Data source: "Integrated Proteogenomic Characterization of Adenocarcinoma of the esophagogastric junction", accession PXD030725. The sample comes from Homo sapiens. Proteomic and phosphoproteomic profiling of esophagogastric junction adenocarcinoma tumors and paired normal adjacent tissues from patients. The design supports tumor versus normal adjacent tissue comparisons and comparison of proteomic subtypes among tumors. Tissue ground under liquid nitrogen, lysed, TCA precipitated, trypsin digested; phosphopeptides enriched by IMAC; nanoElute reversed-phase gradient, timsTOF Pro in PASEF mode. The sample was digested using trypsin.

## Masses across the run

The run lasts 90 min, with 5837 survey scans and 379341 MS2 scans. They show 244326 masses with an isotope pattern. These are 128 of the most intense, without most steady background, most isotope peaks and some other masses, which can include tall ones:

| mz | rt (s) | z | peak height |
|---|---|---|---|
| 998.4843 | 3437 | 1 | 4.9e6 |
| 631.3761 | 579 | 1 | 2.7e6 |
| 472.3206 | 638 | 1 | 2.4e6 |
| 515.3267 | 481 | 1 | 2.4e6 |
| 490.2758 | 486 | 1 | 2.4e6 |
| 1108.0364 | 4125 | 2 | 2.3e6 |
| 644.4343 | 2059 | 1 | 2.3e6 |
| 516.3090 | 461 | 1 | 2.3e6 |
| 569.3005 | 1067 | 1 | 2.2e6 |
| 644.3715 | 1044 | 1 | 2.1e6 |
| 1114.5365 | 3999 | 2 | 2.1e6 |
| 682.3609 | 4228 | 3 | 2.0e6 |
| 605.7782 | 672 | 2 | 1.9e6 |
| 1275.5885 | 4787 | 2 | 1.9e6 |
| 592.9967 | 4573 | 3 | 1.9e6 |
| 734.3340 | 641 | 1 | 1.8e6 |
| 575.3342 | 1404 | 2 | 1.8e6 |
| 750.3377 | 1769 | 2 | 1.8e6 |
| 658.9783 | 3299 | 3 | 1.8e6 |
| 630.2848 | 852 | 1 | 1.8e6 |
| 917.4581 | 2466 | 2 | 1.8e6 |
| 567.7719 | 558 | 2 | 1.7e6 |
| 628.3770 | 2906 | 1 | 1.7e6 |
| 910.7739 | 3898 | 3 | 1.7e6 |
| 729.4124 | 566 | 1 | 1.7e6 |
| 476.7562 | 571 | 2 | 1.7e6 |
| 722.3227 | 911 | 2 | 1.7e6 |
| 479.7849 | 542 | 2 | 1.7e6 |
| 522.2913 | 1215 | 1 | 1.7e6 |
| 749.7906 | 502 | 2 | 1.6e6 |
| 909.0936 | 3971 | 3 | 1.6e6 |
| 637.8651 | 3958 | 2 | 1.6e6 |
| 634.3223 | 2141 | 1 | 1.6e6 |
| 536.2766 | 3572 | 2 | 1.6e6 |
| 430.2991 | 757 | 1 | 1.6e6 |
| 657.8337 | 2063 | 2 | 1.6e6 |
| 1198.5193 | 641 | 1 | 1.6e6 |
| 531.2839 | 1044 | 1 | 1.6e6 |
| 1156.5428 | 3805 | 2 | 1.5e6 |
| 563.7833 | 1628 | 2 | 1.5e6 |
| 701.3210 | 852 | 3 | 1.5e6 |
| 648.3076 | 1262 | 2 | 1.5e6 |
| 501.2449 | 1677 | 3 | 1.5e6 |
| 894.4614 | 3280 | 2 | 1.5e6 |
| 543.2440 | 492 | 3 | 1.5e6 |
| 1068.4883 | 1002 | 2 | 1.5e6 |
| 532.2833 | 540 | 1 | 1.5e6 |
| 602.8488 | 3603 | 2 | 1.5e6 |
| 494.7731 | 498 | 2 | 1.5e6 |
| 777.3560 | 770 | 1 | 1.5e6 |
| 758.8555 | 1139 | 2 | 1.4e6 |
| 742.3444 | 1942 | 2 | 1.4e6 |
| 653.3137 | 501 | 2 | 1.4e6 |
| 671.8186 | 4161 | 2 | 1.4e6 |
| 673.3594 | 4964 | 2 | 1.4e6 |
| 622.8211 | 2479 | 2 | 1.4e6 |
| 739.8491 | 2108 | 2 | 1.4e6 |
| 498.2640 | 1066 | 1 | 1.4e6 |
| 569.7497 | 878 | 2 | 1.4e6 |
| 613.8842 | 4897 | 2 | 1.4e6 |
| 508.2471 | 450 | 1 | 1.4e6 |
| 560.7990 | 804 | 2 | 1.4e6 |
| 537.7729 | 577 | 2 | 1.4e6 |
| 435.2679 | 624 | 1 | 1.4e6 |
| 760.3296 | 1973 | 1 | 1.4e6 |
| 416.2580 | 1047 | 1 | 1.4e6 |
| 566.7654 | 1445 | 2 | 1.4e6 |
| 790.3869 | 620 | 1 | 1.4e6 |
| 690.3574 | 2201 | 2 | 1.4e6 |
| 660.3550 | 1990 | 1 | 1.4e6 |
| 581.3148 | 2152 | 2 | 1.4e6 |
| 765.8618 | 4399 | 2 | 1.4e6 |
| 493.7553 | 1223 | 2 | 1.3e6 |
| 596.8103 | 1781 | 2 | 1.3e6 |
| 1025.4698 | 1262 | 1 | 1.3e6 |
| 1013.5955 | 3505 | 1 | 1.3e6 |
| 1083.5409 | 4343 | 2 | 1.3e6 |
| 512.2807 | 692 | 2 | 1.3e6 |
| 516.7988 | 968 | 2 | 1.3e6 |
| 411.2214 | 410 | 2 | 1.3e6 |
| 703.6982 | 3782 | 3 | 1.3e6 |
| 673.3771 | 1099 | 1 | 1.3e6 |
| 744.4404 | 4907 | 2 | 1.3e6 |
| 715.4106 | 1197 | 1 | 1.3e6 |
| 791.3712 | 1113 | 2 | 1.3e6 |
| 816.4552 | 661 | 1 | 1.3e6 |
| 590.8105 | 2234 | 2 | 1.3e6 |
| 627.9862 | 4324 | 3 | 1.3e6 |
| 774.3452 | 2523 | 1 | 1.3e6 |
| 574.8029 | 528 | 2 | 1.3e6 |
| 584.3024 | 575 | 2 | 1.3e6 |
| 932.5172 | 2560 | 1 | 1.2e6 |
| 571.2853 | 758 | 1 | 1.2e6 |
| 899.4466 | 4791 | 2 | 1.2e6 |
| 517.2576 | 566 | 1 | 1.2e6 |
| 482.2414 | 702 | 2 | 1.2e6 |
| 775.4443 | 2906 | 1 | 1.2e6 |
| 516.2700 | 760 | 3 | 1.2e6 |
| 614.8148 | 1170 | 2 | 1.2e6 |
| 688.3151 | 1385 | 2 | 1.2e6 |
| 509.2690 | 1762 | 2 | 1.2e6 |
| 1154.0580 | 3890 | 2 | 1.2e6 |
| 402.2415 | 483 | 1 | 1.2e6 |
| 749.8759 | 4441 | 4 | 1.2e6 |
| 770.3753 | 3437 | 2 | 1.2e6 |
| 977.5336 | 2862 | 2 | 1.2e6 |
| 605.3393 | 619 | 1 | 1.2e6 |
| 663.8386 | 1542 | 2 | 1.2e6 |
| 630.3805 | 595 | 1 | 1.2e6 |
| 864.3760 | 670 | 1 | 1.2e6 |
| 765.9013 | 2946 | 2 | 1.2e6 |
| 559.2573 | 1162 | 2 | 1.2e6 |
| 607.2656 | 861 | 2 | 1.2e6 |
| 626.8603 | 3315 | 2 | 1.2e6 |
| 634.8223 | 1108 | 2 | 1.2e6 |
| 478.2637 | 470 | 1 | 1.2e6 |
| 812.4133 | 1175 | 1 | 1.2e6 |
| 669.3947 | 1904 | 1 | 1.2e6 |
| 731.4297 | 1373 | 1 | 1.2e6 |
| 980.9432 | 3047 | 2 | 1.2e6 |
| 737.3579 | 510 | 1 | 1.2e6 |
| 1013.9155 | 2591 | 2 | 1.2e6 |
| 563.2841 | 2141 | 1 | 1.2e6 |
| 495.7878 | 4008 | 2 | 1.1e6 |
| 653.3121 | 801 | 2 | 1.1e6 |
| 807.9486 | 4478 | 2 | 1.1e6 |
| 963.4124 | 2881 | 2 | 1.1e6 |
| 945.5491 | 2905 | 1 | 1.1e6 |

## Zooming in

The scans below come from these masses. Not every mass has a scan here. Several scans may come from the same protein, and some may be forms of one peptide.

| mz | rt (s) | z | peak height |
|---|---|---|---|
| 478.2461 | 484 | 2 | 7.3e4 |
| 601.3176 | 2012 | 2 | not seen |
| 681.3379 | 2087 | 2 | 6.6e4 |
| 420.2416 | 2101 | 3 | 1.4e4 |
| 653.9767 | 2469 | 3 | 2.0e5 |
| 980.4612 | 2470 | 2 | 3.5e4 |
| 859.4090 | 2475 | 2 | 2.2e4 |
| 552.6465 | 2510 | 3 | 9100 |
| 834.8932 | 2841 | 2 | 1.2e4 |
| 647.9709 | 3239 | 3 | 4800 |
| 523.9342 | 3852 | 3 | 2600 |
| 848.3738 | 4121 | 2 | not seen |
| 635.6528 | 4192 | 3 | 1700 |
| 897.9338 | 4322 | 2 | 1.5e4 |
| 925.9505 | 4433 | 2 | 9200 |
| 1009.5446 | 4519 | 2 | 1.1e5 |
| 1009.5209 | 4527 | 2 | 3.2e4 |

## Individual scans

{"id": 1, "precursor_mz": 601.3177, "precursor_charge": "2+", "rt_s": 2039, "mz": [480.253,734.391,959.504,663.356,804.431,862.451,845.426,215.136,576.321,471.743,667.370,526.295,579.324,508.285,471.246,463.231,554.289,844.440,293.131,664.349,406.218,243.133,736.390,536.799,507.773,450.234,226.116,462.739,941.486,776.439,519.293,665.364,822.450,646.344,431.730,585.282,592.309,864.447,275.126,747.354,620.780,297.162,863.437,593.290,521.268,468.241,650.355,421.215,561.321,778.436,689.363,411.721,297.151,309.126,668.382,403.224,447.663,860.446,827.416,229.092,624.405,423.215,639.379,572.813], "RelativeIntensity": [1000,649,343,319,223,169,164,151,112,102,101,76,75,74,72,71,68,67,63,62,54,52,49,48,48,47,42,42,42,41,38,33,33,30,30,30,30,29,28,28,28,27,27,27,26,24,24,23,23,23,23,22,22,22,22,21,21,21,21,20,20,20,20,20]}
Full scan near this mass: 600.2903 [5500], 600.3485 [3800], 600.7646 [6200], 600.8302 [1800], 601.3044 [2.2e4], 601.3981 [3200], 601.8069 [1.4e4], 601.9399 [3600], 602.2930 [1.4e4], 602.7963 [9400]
Putative IDs: {"ELPQASGLLHH": "99%"}
Source protein: Amine oxidase [copper-containing] 3 (AOC3, Q16853)
Peak assignments: {"y9++": 480.253, "y7": 734.391, "y9": 959.504, "y6": 663.356, "y8": 862.451, "y8-NH3": 845.426, "a2": 215.136, "y5": 576.321, "y9-NH3++": 471.743, "y9-H2O++": 471.246, "int PQASGL": 554.289, "y8-H2O": 844.440, "y2": 293.131, "y3": 406.218, "b2": 243.133, "y10++": 536.799, "b4-H2O": 450.234, "int PQ": 226.116, "y9-H2O": 941.486, "y8++": 431.730, "p-H2O++": 592.309, "y2-H2O": 275.126, "b5-H2O": 521.268, "b4": 468.241, "y8-NH3++": 423.215}

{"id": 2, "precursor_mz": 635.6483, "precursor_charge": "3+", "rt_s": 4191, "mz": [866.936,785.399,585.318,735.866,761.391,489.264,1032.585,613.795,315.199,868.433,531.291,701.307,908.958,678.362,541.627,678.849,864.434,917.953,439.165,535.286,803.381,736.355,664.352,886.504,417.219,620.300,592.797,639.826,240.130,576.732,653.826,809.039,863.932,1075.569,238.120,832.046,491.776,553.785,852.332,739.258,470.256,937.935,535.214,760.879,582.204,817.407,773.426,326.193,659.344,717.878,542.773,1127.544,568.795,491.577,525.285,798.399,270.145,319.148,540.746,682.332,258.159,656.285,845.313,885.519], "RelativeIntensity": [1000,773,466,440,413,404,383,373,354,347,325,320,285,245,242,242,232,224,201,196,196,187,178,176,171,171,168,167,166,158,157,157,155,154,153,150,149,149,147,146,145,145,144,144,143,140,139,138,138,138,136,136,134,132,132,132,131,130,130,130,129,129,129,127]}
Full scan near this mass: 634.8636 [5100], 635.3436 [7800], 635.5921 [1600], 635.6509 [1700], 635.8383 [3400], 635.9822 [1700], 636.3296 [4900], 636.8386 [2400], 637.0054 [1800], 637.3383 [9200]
Putative IDs: {"ATYVDWHFLLESQAPK": "99%"}
Source protein: Amine oxidase [copper-containing] 3 (AOC3, Q16853)
Peak assignments: {"y14++": 866.936, "y13++": 785.399, "y10++": 585.318, "y12++": 735.866, "y9": 1032.585, "y3": 315.199, "y15-NH3++": 908.958, "y11++": 678.362, "b4-H2O": 417.219, "y6": 659.344, "y8": 885.519}

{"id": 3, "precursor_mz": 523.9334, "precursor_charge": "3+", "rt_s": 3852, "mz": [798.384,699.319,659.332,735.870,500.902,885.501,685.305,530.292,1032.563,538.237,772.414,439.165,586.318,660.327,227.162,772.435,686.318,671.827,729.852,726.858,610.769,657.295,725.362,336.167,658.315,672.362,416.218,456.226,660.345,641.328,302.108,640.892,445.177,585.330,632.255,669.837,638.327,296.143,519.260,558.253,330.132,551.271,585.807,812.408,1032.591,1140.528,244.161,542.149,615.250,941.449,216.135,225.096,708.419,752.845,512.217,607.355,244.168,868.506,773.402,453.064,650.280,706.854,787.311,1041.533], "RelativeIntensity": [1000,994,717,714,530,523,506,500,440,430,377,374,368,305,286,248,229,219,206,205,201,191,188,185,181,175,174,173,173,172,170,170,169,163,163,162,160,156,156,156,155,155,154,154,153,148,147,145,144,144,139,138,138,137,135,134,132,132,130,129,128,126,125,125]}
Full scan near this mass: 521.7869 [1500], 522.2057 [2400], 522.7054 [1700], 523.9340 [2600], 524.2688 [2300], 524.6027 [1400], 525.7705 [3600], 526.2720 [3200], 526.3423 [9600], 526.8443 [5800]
Against scan 2, this peptide measures about 335.14 Da lighter. Recurring here: that scan's y6, y8, y9 and y12++.
Putative IDs: {"VDWHFLLESQAPK": "99%"}
Source protein: Amine oxidase [copper-containing] 3 (AOC3, Q16853)
Peak assignments: {"b6": 798.384, "y6": 659.332, "y12++": 735.870, "y8": 885.501, "b5": 685.305, "y5": 530.292, "y9": 1032.563, "b4": 538.237, "y7": 772.414, "y12-H2O++": 726.858, "y6-H2O": 641.328, "y11-NH3++": 669.837, "y2": 244.168}

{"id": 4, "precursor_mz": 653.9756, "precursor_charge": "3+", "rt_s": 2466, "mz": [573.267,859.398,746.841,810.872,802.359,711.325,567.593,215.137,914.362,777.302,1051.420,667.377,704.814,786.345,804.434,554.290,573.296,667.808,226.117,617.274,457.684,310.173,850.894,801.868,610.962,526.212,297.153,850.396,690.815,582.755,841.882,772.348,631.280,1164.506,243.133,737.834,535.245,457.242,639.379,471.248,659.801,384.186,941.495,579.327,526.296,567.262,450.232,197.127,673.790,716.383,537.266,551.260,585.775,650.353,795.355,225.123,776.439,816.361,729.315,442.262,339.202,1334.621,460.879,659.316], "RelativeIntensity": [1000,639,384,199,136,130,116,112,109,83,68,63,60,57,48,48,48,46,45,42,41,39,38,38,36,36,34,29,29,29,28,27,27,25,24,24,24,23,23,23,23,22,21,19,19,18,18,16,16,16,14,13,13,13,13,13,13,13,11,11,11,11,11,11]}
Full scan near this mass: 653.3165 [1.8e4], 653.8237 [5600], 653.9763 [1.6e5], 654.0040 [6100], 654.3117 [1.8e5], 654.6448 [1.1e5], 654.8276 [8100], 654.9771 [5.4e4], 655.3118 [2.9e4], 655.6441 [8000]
Against scan 1, the neutral mass is about 758.28 Da heavier. The peaks in common include that scan's b2. Shifted by that mass, divided by the ion's charge: scan 1's y2 to 1051.420 (y7 here), y3 to 1164.506 (y8 here), y8++ to 810.872 (y13++ here), y9++ to 859.398 (y14++ here).
Putative IDs: {"ELPQASGLLHHC[Carbamidomethyl]C[Carbamidomethyl]FYK": "99%"}
Source protein: Amine oxidase [copper-containing] 3 (AOC3, Q16853)
Peak assignments: {"y14+++": 573.267, "y14++": 859.398, "y12++": 746.841, "y13++": 810.872, "y13-NH3++": 802.359, "y11++": 711.325, "a2": 215.137, "y6": 914.362, "y5": 777.302, "y7": 1051.420, "int PQASGL": 554.290, "y10++": 667.808, "int PQ": 226.117, "y4": 617.274, "y6++": 457.684, "y2": 310.173, "y14-H2O++ 13C": 850.894, "y13-H2O++": 801.868, "y15+++": 610.962, "y7++": 526.212, "int PQA": 297.153, "y14-H2O++": 850.396, "y8++": 582.755, "y8": 1164.506, "b2": 243.133, "y12-H2O++": 737.834, "y3": 457.242, "int PQAS": 384.186, "b4-H2O": 450.232, "b2-H2O": 225.123, "int LPQ": 339.202}

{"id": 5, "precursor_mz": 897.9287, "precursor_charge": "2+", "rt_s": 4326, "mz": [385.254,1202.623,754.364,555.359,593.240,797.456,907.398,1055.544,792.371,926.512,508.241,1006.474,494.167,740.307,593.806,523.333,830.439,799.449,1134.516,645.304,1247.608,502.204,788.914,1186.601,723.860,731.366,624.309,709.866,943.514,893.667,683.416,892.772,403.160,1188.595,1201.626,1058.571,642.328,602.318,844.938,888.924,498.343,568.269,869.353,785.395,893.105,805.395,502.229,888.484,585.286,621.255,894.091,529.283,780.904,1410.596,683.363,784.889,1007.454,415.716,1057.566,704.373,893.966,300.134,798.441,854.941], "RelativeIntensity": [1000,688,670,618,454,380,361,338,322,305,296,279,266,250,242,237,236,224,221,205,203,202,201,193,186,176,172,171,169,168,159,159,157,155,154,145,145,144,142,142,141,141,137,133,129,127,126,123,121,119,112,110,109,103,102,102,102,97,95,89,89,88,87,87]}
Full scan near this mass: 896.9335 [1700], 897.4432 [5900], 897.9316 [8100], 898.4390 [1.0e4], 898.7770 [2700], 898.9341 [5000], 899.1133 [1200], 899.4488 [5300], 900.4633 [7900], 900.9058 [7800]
Putative IDs: {"DAFC[Carbamidomethyl]VFEQ[Deamidated]NQGLPLR": "55%", "DAFC[Carbamidomethyl]VFEQN[Deamidated]QGLPLR": "40%"}
Positional isomers that this scan does not fully resolve.
Source protein: Amine oxidase [copper-containing] 3 (AOC3, Q16853)
Peak assignments, assuming the first: {"y3": 385.254, "y10": 1202.623, "y5": 555.359, "b5": 593.240, "y7": 797.456, "y9": 1055.544, "y8": 926.512, "b4": 494.167, "b6": 740.307, "y12++": 731.366, "y6": 683.416, "y11-H2O++": 642.328, "p-H2O++": 888.924, "y4": 498.343, "b7": 869.353, "b12": 1410.596}

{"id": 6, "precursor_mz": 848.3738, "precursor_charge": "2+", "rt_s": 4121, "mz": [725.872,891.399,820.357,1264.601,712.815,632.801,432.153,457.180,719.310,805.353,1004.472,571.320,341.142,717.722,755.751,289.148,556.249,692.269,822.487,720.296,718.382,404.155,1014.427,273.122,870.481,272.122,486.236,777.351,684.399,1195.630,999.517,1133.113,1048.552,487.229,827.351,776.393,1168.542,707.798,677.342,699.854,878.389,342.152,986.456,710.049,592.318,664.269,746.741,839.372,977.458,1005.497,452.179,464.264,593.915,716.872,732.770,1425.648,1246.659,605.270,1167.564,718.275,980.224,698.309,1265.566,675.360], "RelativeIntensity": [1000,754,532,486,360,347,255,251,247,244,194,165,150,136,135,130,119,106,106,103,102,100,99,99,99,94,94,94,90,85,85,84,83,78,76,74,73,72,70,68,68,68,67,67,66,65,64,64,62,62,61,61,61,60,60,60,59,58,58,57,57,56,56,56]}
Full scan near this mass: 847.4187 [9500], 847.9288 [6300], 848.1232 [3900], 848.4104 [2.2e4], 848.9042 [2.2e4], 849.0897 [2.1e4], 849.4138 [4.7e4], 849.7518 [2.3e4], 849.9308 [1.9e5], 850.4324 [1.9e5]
Putative IDs: {"GVDC[Carbamidomethyl]PYLATYVDWH": "99%"}
Source protein: Amine oxidase [copper-containing] 3 (AOC3, Q16853)
Peak assignments: {"y7": 891.399, "y6": 820.357, "y10": 1264.601, "y11++": 712.815, "y10++": 632.801, "b4": 432.153, "y3": 457.180, "y5": 719.310, "b7": 805.353, "y8": 1004.472, "y4": 556.249, "b6": 692.269, "b3": 272.122, "a7": 777.351, "y2": 342.152, "y8-H2O": 986.456, "a6": 664.269, "p-H2O++": 839.372}

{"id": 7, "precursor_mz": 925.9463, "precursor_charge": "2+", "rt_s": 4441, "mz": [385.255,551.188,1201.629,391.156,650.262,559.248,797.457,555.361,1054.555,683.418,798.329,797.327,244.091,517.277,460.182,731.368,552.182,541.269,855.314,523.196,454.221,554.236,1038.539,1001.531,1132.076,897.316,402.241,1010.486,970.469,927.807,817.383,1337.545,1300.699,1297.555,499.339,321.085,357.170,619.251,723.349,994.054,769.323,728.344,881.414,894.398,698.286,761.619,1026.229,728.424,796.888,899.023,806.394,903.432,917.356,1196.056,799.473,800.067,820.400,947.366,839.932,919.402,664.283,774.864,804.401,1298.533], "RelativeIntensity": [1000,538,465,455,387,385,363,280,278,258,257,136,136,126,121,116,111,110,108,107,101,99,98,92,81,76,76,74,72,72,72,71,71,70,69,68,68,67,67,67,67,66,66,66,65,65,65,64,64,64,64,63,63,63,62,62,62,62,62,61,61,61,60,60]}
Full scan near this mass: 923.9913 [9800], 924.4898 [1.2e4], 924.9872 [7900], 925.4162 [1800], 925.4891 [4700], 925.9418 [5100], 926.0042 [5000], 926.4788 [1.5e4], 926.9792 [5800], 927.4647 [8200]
Putative IDs: {"[Carbamidomethyl]-DAFC[Carbamidomethyl]VFEQNQGLPLR": "90%"}
Source protein: Amine oxidase [copper-containing] 3 (AOC3, Q16853)
Peak assignments: {"y3": 385.255, "b4": 551.188, "y10": 1201.629, "b3": 391.156, "b5": 650.262, "y7": 797.457, "y5": 555.361, "y9": 1054.555, "y6": 683.418, "b6": 797.327, "b2": 244.091, "a4": 523.196, "y11": 1300.699, "y14++": 839.932, "y13++": 804.401}

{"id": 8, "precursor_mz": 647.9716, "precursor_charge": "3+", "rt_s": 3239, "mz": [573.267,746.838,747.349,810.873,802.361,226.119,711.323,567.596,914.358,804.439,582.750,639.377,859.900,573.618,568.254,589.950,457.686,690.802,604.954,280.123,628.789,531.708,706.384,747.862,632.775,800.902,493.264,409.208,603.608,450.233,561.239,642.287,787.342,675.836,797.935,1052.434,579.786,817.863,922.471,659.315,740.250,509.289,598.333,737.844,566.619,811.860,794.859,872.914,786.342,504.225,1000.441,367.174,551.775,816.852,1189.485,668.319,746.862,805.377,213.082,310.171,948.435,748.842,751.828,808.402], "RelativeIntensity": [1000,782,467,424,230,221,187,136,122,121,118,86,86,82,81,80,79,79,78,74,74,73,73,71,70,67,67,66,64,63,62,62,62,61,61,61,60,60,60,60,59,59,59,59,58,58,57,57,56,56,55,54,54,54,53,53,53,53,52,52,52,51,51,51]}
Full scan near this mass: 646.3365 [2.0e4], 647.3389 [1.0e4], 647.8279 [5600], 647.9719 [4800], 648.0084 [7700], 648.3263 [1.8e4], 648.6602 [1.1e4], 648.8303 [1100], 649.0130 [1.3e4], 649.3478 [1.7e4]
Putative IDs: {"[Glu->pyro-Glu]-ELPQASGLLHHC[Carbamidomethyl]C[Carbamidomethyl]FYK": "40%"}
Source protein: Amine oxidase [copper-containing] 3 (AOC3, Q16853), if the peptide is right
Peak assignments: {"y14+++": 573.267, "y12++": 746.838, "y13++": 810.873, "y13-NH3++": 802.361, "y11++": 711.323, "y6": 914.358, "y8++": 582.750, "y6++": 457.686, "b4": 450.233, "p-NH3+++": 642.287, "y12-H2O++": 737.844, "y2": 310.171}

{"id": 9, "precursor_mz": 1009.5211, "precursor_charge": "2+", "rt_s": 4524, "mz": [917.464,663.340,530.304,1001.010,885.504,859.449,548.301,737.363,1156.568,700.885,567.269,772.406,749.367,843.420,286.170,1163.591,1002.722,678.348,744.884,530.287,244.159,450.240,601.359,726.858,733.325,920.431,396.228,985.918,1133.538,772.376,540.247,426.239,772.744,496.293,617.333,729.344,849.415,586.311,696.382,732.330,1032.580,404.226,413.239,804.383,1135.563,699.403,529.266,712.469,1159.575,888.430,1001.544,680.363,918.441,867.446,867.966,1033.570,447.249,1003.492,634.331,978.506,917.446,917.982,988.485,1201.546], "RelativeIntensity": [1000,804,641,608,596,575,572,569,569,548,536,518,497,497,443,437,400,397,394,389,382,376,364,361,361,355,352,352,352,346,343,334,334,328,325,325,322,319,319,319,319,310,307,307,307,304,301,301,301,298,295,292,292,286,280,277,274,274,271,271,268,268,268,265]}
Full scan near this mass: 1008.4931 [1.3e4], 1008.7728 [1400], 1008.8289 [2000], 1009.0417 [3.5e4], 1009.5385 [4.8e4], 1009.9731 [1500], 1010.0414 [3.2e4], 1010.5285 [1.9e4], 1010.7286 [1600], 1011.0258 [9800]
Compared with scan 2, the neutral mass is about 113.10 Da heavier. Recurring here: that scan's y8, y9 and y11++.
Putative IDs: {"LATYVDWHFLLESQAPK": "95%"}
Source protein: Amine oxidase [copper-containing] 3 (AOC3, Q16853)
Peak assignments: {"y15++": 917.464, "b6": 663.340, "b5-H2O": 530.304, "p-NH3++": 1001.010, "y8": 885.504, "b5": 548.301, "b9++": 567.269, "y7": 772.406, "b14-H2O++": 843.420, "y11++": 678.348, "b12++": 744.884, "y5": 530.287, "y12-H2O++": 726.858, "b9": 1133.538, "y4-NH3": 426.239, "b7": 849.415, "y9": 1032.580, "b11++": 680.363}

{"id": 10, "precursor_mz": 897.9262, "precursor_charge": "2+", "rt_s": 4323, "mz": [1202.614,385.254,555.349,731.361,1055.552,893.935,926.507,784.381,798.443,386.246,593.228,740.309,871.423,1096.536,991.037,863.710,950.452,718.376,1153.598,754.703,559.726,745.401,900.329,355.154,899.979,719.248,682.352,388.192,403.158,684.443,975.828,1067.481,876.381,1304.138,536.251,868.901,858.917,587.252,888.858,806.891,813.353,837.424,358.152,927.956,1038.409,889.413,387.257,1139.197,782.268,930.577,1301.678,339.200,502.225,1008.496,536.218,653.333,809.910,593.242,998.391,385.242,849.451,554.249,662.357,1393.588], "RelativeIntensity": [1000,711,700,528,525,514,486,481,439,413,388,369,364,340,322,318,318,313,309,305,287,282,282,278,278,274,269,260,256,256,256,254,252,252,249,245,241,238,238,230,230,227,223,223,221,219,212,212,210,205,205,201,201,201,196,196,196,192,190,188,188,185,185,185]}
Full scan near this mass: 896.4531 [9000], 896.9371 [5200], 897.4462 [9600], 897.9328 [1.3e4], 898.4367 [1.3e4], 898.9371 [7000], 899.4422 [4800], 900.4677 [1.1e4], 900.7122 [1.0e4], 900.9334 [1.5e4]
Putative IDs: {"DAFC[Carbamidomethyl]VFEQN[Deamidated]QGLPLR": "65%", "DAFC[Carbamidomethyl]VFEQNQ[Deamidated]GLPLR": "25%"}
Positional isomers that this scan does not fully resolve.
Source protein: Amine oxidase [copper-containing] 3 (AOC3, Q16853)
Peak assignments, assuming the first: {"y10": 1202.614, "y3": 385.254, "y12++": 731.361, "y9": 1055.552, "y8": 926.507, "y7": 798.443, "b6": 740.309, "p-NH3++": 889.413, "y11": 1301.678, "int C[Carbamidomethyl]VFE": 536.218, "b5": 593.242, "b12-NH3": 1393.588}

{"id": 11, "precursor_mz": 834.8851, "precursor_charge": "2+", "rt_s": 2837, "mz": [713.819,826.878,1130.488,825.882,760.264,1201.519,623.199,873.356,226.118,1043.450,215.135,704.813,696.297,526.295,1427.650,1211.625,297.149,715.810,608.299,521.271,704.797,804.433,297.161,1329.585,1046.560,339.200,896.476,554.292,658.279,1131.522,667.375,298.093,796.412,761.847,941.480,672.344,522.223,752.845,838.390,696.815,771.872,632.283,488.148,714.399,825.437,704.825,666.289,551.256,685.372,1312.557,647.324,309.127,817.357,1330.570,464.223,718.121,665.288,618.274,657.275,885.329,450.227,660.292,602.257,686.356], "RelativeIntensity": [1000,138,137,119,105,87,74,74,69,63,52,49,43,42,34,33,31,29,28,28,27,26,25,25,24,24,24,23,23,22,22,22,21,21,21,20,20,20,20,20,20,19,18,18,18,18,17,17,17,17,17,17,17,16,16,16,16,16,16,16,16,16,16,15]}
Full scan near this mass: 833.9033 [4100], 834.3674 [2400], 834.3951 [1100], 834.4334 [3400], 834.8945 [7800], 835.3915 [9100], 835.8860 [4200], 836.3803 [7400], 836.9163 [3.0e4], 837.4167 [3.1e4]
Relative to scan 4, this peptide measures about 291.15 Da lighter. Shifted by that mass, divided by the ion's charge: scan 4's y6 to 623.199 (y4 here), y7 to 760.264 (y5 here), y8 to 873.356 (y6 here), y10++ to 522.223 (y8++ here), y13++ to 665.288 (y11++ here).
Putative IDs: {"ELPQASGLLHHC[Carbamidomethyl]C[Carbamidomethyl]F": "99%"}
Source protein: Amine oxidase [copper-containing] 3 (AOC3, Q16853)
Peak assignments: {"y12++": 713.819, "y9": 1130.488, "p-H2O++": 825.882, "y5": 760.264, "y10": 1201.519, "y4": 623.199, "y6": 873.356, "int PQ": 226.118, "y8": 1043.450, "a2": 215.135, "y12-H2O++": 704.813, "b6-H2O": 608.299, "b5-H2O": 521.271, "y11": 1329.585, "b10": 1046.560, "int LPQ": 339.200, "int PQASGL": 554.292, "int HC[Carbamidomethyl]": 298.093, "b8": 796.412, "y13-NH3++": 761.847, "y8++": 522.223, "y11-NH3": 1312.557, "y11++": 665.288, "b4-H2O": 450.227}

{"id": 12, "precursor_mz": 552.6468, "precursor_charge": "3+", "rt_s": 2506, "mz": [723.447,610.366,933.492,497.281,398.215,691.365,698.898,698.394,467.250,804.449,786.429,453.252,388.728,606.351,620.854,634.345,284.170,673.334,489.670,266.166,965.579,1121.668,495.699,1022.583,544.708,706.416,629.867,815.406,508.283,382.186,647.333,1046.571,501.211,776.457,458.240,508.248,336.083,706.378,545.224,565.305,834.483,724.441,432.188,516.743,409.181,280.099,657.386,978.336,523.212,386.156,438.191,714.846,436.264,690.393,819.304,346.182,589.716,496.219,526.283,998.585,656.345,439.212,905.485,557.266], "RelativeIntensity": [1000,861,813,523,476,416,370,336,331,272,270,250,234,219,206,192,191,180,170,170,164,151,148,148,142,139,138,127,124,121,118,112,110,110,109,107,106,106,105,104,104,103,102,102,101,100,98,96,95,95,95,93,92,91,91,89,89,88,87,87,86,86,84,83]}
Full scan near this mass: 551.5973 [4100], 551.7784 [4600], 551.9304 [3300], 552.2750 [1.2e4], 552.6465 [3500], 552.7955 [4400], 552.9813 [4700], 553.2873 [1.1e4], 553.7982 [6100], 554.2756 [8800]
Putative IDs: {"FLHHVGLELLVNHK": "99%"}
Source protein: Amine oxidase [copper-containing] 3 (AOC3, Q16853)
Peak assignments: {"y6": 723.447, "y5": 610.366, "b8": 933.492, "y4": 497.281, "b3": 398.215, "b6": 691.365, "y12++ 13C": 698.898, "y12++": 698.394, "b8++": 467.250, "b7": 804.449, "b7-H2O": 786.429, "a5": 606.351, "b11-H2O++": 620.854, "b5": 634.345, "y2": 284.170, "y8": 965.579, "y10": 1121.668, "y9": 1022.583, "y6-NH3": 706.416, "b11++": 629.867, "b9": 1046.571, "a7": 776.457, "b8-H2O++": 458.240, "y7-H2O": 834.483, "b6++": 346.182}

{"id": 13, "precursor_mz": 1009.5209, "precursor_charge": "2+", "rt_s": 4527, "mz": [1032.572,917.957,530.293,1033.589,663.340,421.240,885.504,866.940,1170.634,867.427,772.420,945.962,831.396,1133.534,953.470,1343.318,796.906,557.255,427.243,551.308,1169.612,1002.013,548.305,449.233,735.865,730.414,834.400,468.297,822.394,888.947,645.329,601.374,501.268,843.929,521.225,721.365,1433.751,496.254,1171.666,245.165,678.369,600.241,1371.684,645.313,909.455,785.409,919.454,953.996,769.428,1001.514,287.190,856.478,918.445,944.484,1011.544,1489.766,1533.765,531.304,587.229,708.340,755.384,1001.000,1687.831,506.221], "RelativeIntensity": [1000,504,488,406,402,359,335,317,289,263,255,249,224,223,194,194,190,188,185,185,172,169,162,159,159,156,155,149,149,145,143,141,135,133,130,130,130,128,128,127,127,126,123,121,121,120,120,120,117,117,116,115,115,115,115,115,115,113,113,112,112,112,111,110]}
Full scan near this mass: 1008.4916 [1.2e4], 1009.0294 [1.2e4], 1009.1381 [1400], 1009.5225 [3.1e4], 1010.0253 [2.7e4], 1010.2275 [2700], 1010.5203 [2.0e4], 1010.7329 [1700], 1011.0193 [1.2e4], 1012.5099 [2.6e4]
The same precursor as scan 9 and at about the same time. Shared peaks include that scan's b5, b6, b9, y5, y7, y8 and y9.
Putative IDs: {"LATYVDWHFLLESQAPK": "99%"}
Source protein: Amine oxidase [copper-containing] 3 (AOC3, Q16853)
Peak assignments: {"y9": 1032.572, "y5": 530.293, "b6": 663.340, "y8": 885.504, "y14++": 866.940, "y7": 772.420, "b7-H2O": 831.396, "b9": 1133.534, "y10": 1169.612, "b5": 548.305, "b4": 449.233, "y12++": 735.865, "b6-H2O": 645.329, "y11++": 678.369, "y13++": 785.409, "y16-NH3++": 944.484, "y7-NH3": 755.384, "p-NH3++": 1001.000}

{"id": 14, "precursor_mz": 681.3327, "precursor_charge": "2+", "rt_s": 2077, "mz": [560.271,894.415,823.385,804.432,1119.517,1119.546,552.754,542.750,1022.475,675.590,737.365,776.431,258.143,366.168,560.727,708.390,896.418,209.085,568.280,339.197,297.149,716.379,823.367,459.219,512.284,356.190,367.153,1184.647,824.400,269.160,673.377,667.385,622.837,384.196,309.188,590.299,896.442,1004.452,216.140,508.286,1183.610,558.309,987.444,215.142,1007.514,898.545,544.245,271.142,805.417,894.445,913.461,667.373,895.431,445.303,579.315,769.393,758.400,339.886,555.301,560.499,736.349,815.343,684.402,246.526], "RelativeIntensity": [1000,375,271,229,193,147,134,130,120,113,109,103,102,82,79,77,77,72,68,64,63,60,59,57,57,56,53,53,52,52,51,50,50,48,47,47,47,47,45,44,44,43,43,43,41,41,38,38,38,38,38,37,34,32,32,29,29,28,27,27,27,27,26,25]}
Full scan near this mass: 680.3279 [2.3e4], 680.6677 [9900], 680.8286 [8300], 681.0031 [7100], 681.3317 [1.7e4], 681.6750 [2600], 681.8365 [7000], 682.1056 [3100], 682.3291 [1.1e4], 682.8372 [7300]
Compared with scan 1, this peptide measures about 160.03 Da heavier. Moved by the same mass: scan 1's y5 to 736.349 (y6 here), y6 to 823.385 (y7 here), y7 to 894.415 (y8 here), y8 to 1022.475 (y9 here), y9 to 1119.517 (y10 here).
Putative IDs: {"ELPQASGLLHHC[Carbamidomethyl]": "99%"}
Source protein: Amine oxidase [copper-containing] 3 (AOC3, Q16853)
Peak assignments: {"y10++": 560.271, "y8": 894.415, "y7": 823.385, "y10": 1119.517, "y9": 1022.475, "int SGL": 258.143, "y9-H2O": 1004.452, "b11": 1183.610, "a2": 215.142, "y6": 736.349}

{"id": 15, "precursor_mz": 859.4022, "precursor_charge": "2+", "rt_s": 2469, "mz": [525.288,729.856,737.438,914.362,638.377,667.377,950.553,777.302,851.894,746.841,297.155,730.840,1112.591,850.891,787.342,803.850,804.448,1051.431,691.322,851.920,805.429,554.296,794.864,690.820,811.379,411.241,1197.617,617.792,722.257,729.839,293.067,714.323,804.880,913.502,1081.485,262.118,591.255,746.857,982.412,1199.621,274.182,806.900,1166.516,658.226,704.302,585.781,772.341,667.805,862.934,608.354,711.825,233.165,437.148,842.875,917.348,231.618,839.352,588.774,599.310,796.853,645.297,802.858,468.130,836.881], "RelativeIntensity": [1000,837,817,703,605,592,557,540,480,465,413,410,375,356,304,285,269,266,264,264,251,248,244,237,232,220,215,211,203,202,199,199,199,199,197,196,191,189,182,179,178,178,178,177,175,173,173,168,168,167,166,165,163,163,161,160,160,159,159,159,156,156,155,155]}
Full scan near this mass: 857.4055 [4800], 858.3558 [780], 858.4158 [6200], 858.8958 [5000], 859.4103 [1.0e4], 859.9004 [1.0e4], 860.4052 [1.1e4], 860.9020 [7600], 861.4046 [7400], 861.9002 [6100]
Against scan 4, this peptide measures about 242.12 Da lighter. Shared peaks include scan 4's y5, y6, y7, y10++ and y12++.
Putative IDs: {"PQASGLLHHC[Carbamidomethyl]C[Carbamidomethyl]FYK": "98%"}
Source protein: Amine oxidase [copper-containing] 3 (AOC3, Q16853)
Peak assignments: {"y6": 914.362, "b7": 667.377, "y5": 777.302, "y12++": 746.841, "b3": 297.155, "p-NH3++": 850.891, "b8": 804.448, "y7": 1051.431, "b6": 554.296, "y10++": 667.805}

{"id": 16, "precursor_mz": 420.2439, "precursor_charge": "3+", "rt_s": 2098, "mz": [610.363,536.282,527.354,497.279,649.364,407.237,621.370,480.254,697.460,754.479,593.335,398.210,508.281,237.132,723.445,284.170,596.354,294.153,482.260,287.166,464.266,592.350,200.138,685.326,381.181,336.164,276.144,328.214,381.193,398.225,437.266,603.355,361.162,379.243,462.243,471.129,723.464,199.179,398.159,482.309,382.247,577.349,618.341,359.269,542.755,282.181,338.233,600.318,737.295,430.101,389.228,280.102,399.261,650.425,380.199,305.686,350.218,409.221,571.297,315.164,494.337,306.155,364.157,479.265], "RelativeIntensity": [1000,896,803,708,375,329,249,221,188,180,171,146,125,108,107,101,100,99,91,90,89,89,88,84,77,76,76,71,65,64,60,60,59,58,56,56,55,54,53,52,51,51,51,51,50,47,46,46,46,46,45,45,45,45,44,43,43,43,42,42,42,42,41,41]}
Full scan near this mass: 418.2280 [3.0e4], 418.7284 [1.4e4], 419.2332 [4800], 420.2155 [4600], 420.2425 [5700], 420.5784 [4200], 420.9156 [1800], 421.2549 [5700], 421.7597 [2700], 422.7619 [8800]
Relative to scan 12, this peptide measures about 397.21 Da lighter. Recurring here: scan 12's y2, y4, y5 and y6. Shifted by that mass: that scan's b5 to 237.132 (b2 here), b6 to 294.153 (b3 here), b7 to 407.237 (b4 here), b8 to 536.282 (b5 here), b9 to 649.364 (b6 here).
Putative IDs: {"HVGLELLVNHK": "99%"}
Source protein: Amine oxidase [copper-containing] 3 (AOC3, Q16853)
Peak assignments: {"y5": 610.363, "b5": 536.282, "y4": 497.279, "b6": 649.364, "b4": 407.237, "a6": 621.370, "y4-NH3": 480.254, "y5-NH3": 593.335, "y3": 398.210, "a5": 508.281, "b2": 237.132, "y6": 723.445, "y2": 284.170, "b3": 294.153, "y3-NH3": 381.181, "b3-H2O": 276.144, "a4": 379.243, "b4-H2O": 389.228, "y3-H2O": 380.199, "y5++": 305.686, "y4-H2O": 479.265}

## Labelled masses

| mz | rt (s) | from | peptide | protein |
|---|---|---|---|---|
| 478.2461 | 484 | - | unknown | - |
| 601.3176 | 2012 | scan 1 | ELPQASGLLHH | AOC3 |
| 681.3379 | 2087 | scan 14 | ELPQASGLLHHC[Carbamidomethyl] | AOC3 |
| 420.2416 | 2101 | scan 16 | HVGLELLVNHK | AOC3 |
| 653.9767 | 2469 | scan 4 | ELPQASGLLHHC[Carbamidomethyl]C[Carbamidomethyl]FYK | AOC3 |
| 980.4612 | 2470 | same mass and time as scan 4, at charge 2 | ELPQASGLLHHC[Carbamidomethyl]C[Carbamidomethyl]FYK | AOC3 |
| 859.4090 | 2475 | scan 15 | PQASGLLHHC[Carbamidomethyl]C[Carbamidomethyl]FYK | AOC3 |
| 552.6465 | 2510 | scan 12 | FLHHVGLELLVNHK | AOC3 |
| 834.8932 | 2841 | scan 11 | ELPQASGLLHHC[Carbamidomethyl]C[Carbamidomethyl]F | AOC3 |
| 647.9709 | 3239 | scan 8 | [Glu->pyro-Glu]-ELPQASGLLHHC[Carbamidomethyl]C[Carbamidomethyl]FYK (only a guess) | AOC3, if the peptide is right |
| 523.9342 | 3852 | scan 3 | VDWHFLLESQAPK | AOC3 |
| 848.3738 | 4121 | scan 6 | GVDC[Carbamidomethyl]PYLATYVDWH | AOC3 |
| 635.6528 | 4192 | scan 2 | ATYVDWHFLLESQAPK | AOC3 |
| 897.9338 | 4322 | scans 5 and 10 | DAFC[Carbamidomethyl]VFEQN[Deamidated]QGLPLR (site uncertain) | AOC3 |
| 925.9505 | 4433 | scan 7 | [Carbamidomethyl]-DAFC[Carbamidomethyl]VFEQNQGLPLR | AOC3 |
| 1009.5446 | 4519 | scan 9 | LATYVDWHFLLESQAPK | AOC3 |
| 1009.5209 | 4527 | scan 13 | LATYVDWHFLLESQAPK | AOC3 |

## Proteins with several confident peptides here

- Scans 1, 2, 3, 4, 5, 6, 7, 9, 10, 11, 12, 13, 14, 15 and 16: 12 peptides of Amine oxidase [copper-containing] 3 (AOC3, Q16853). These scans cover residues 187-202, 239-252, 401-423 and 427-441 of its 763 residues. Scan 8 may belong here too.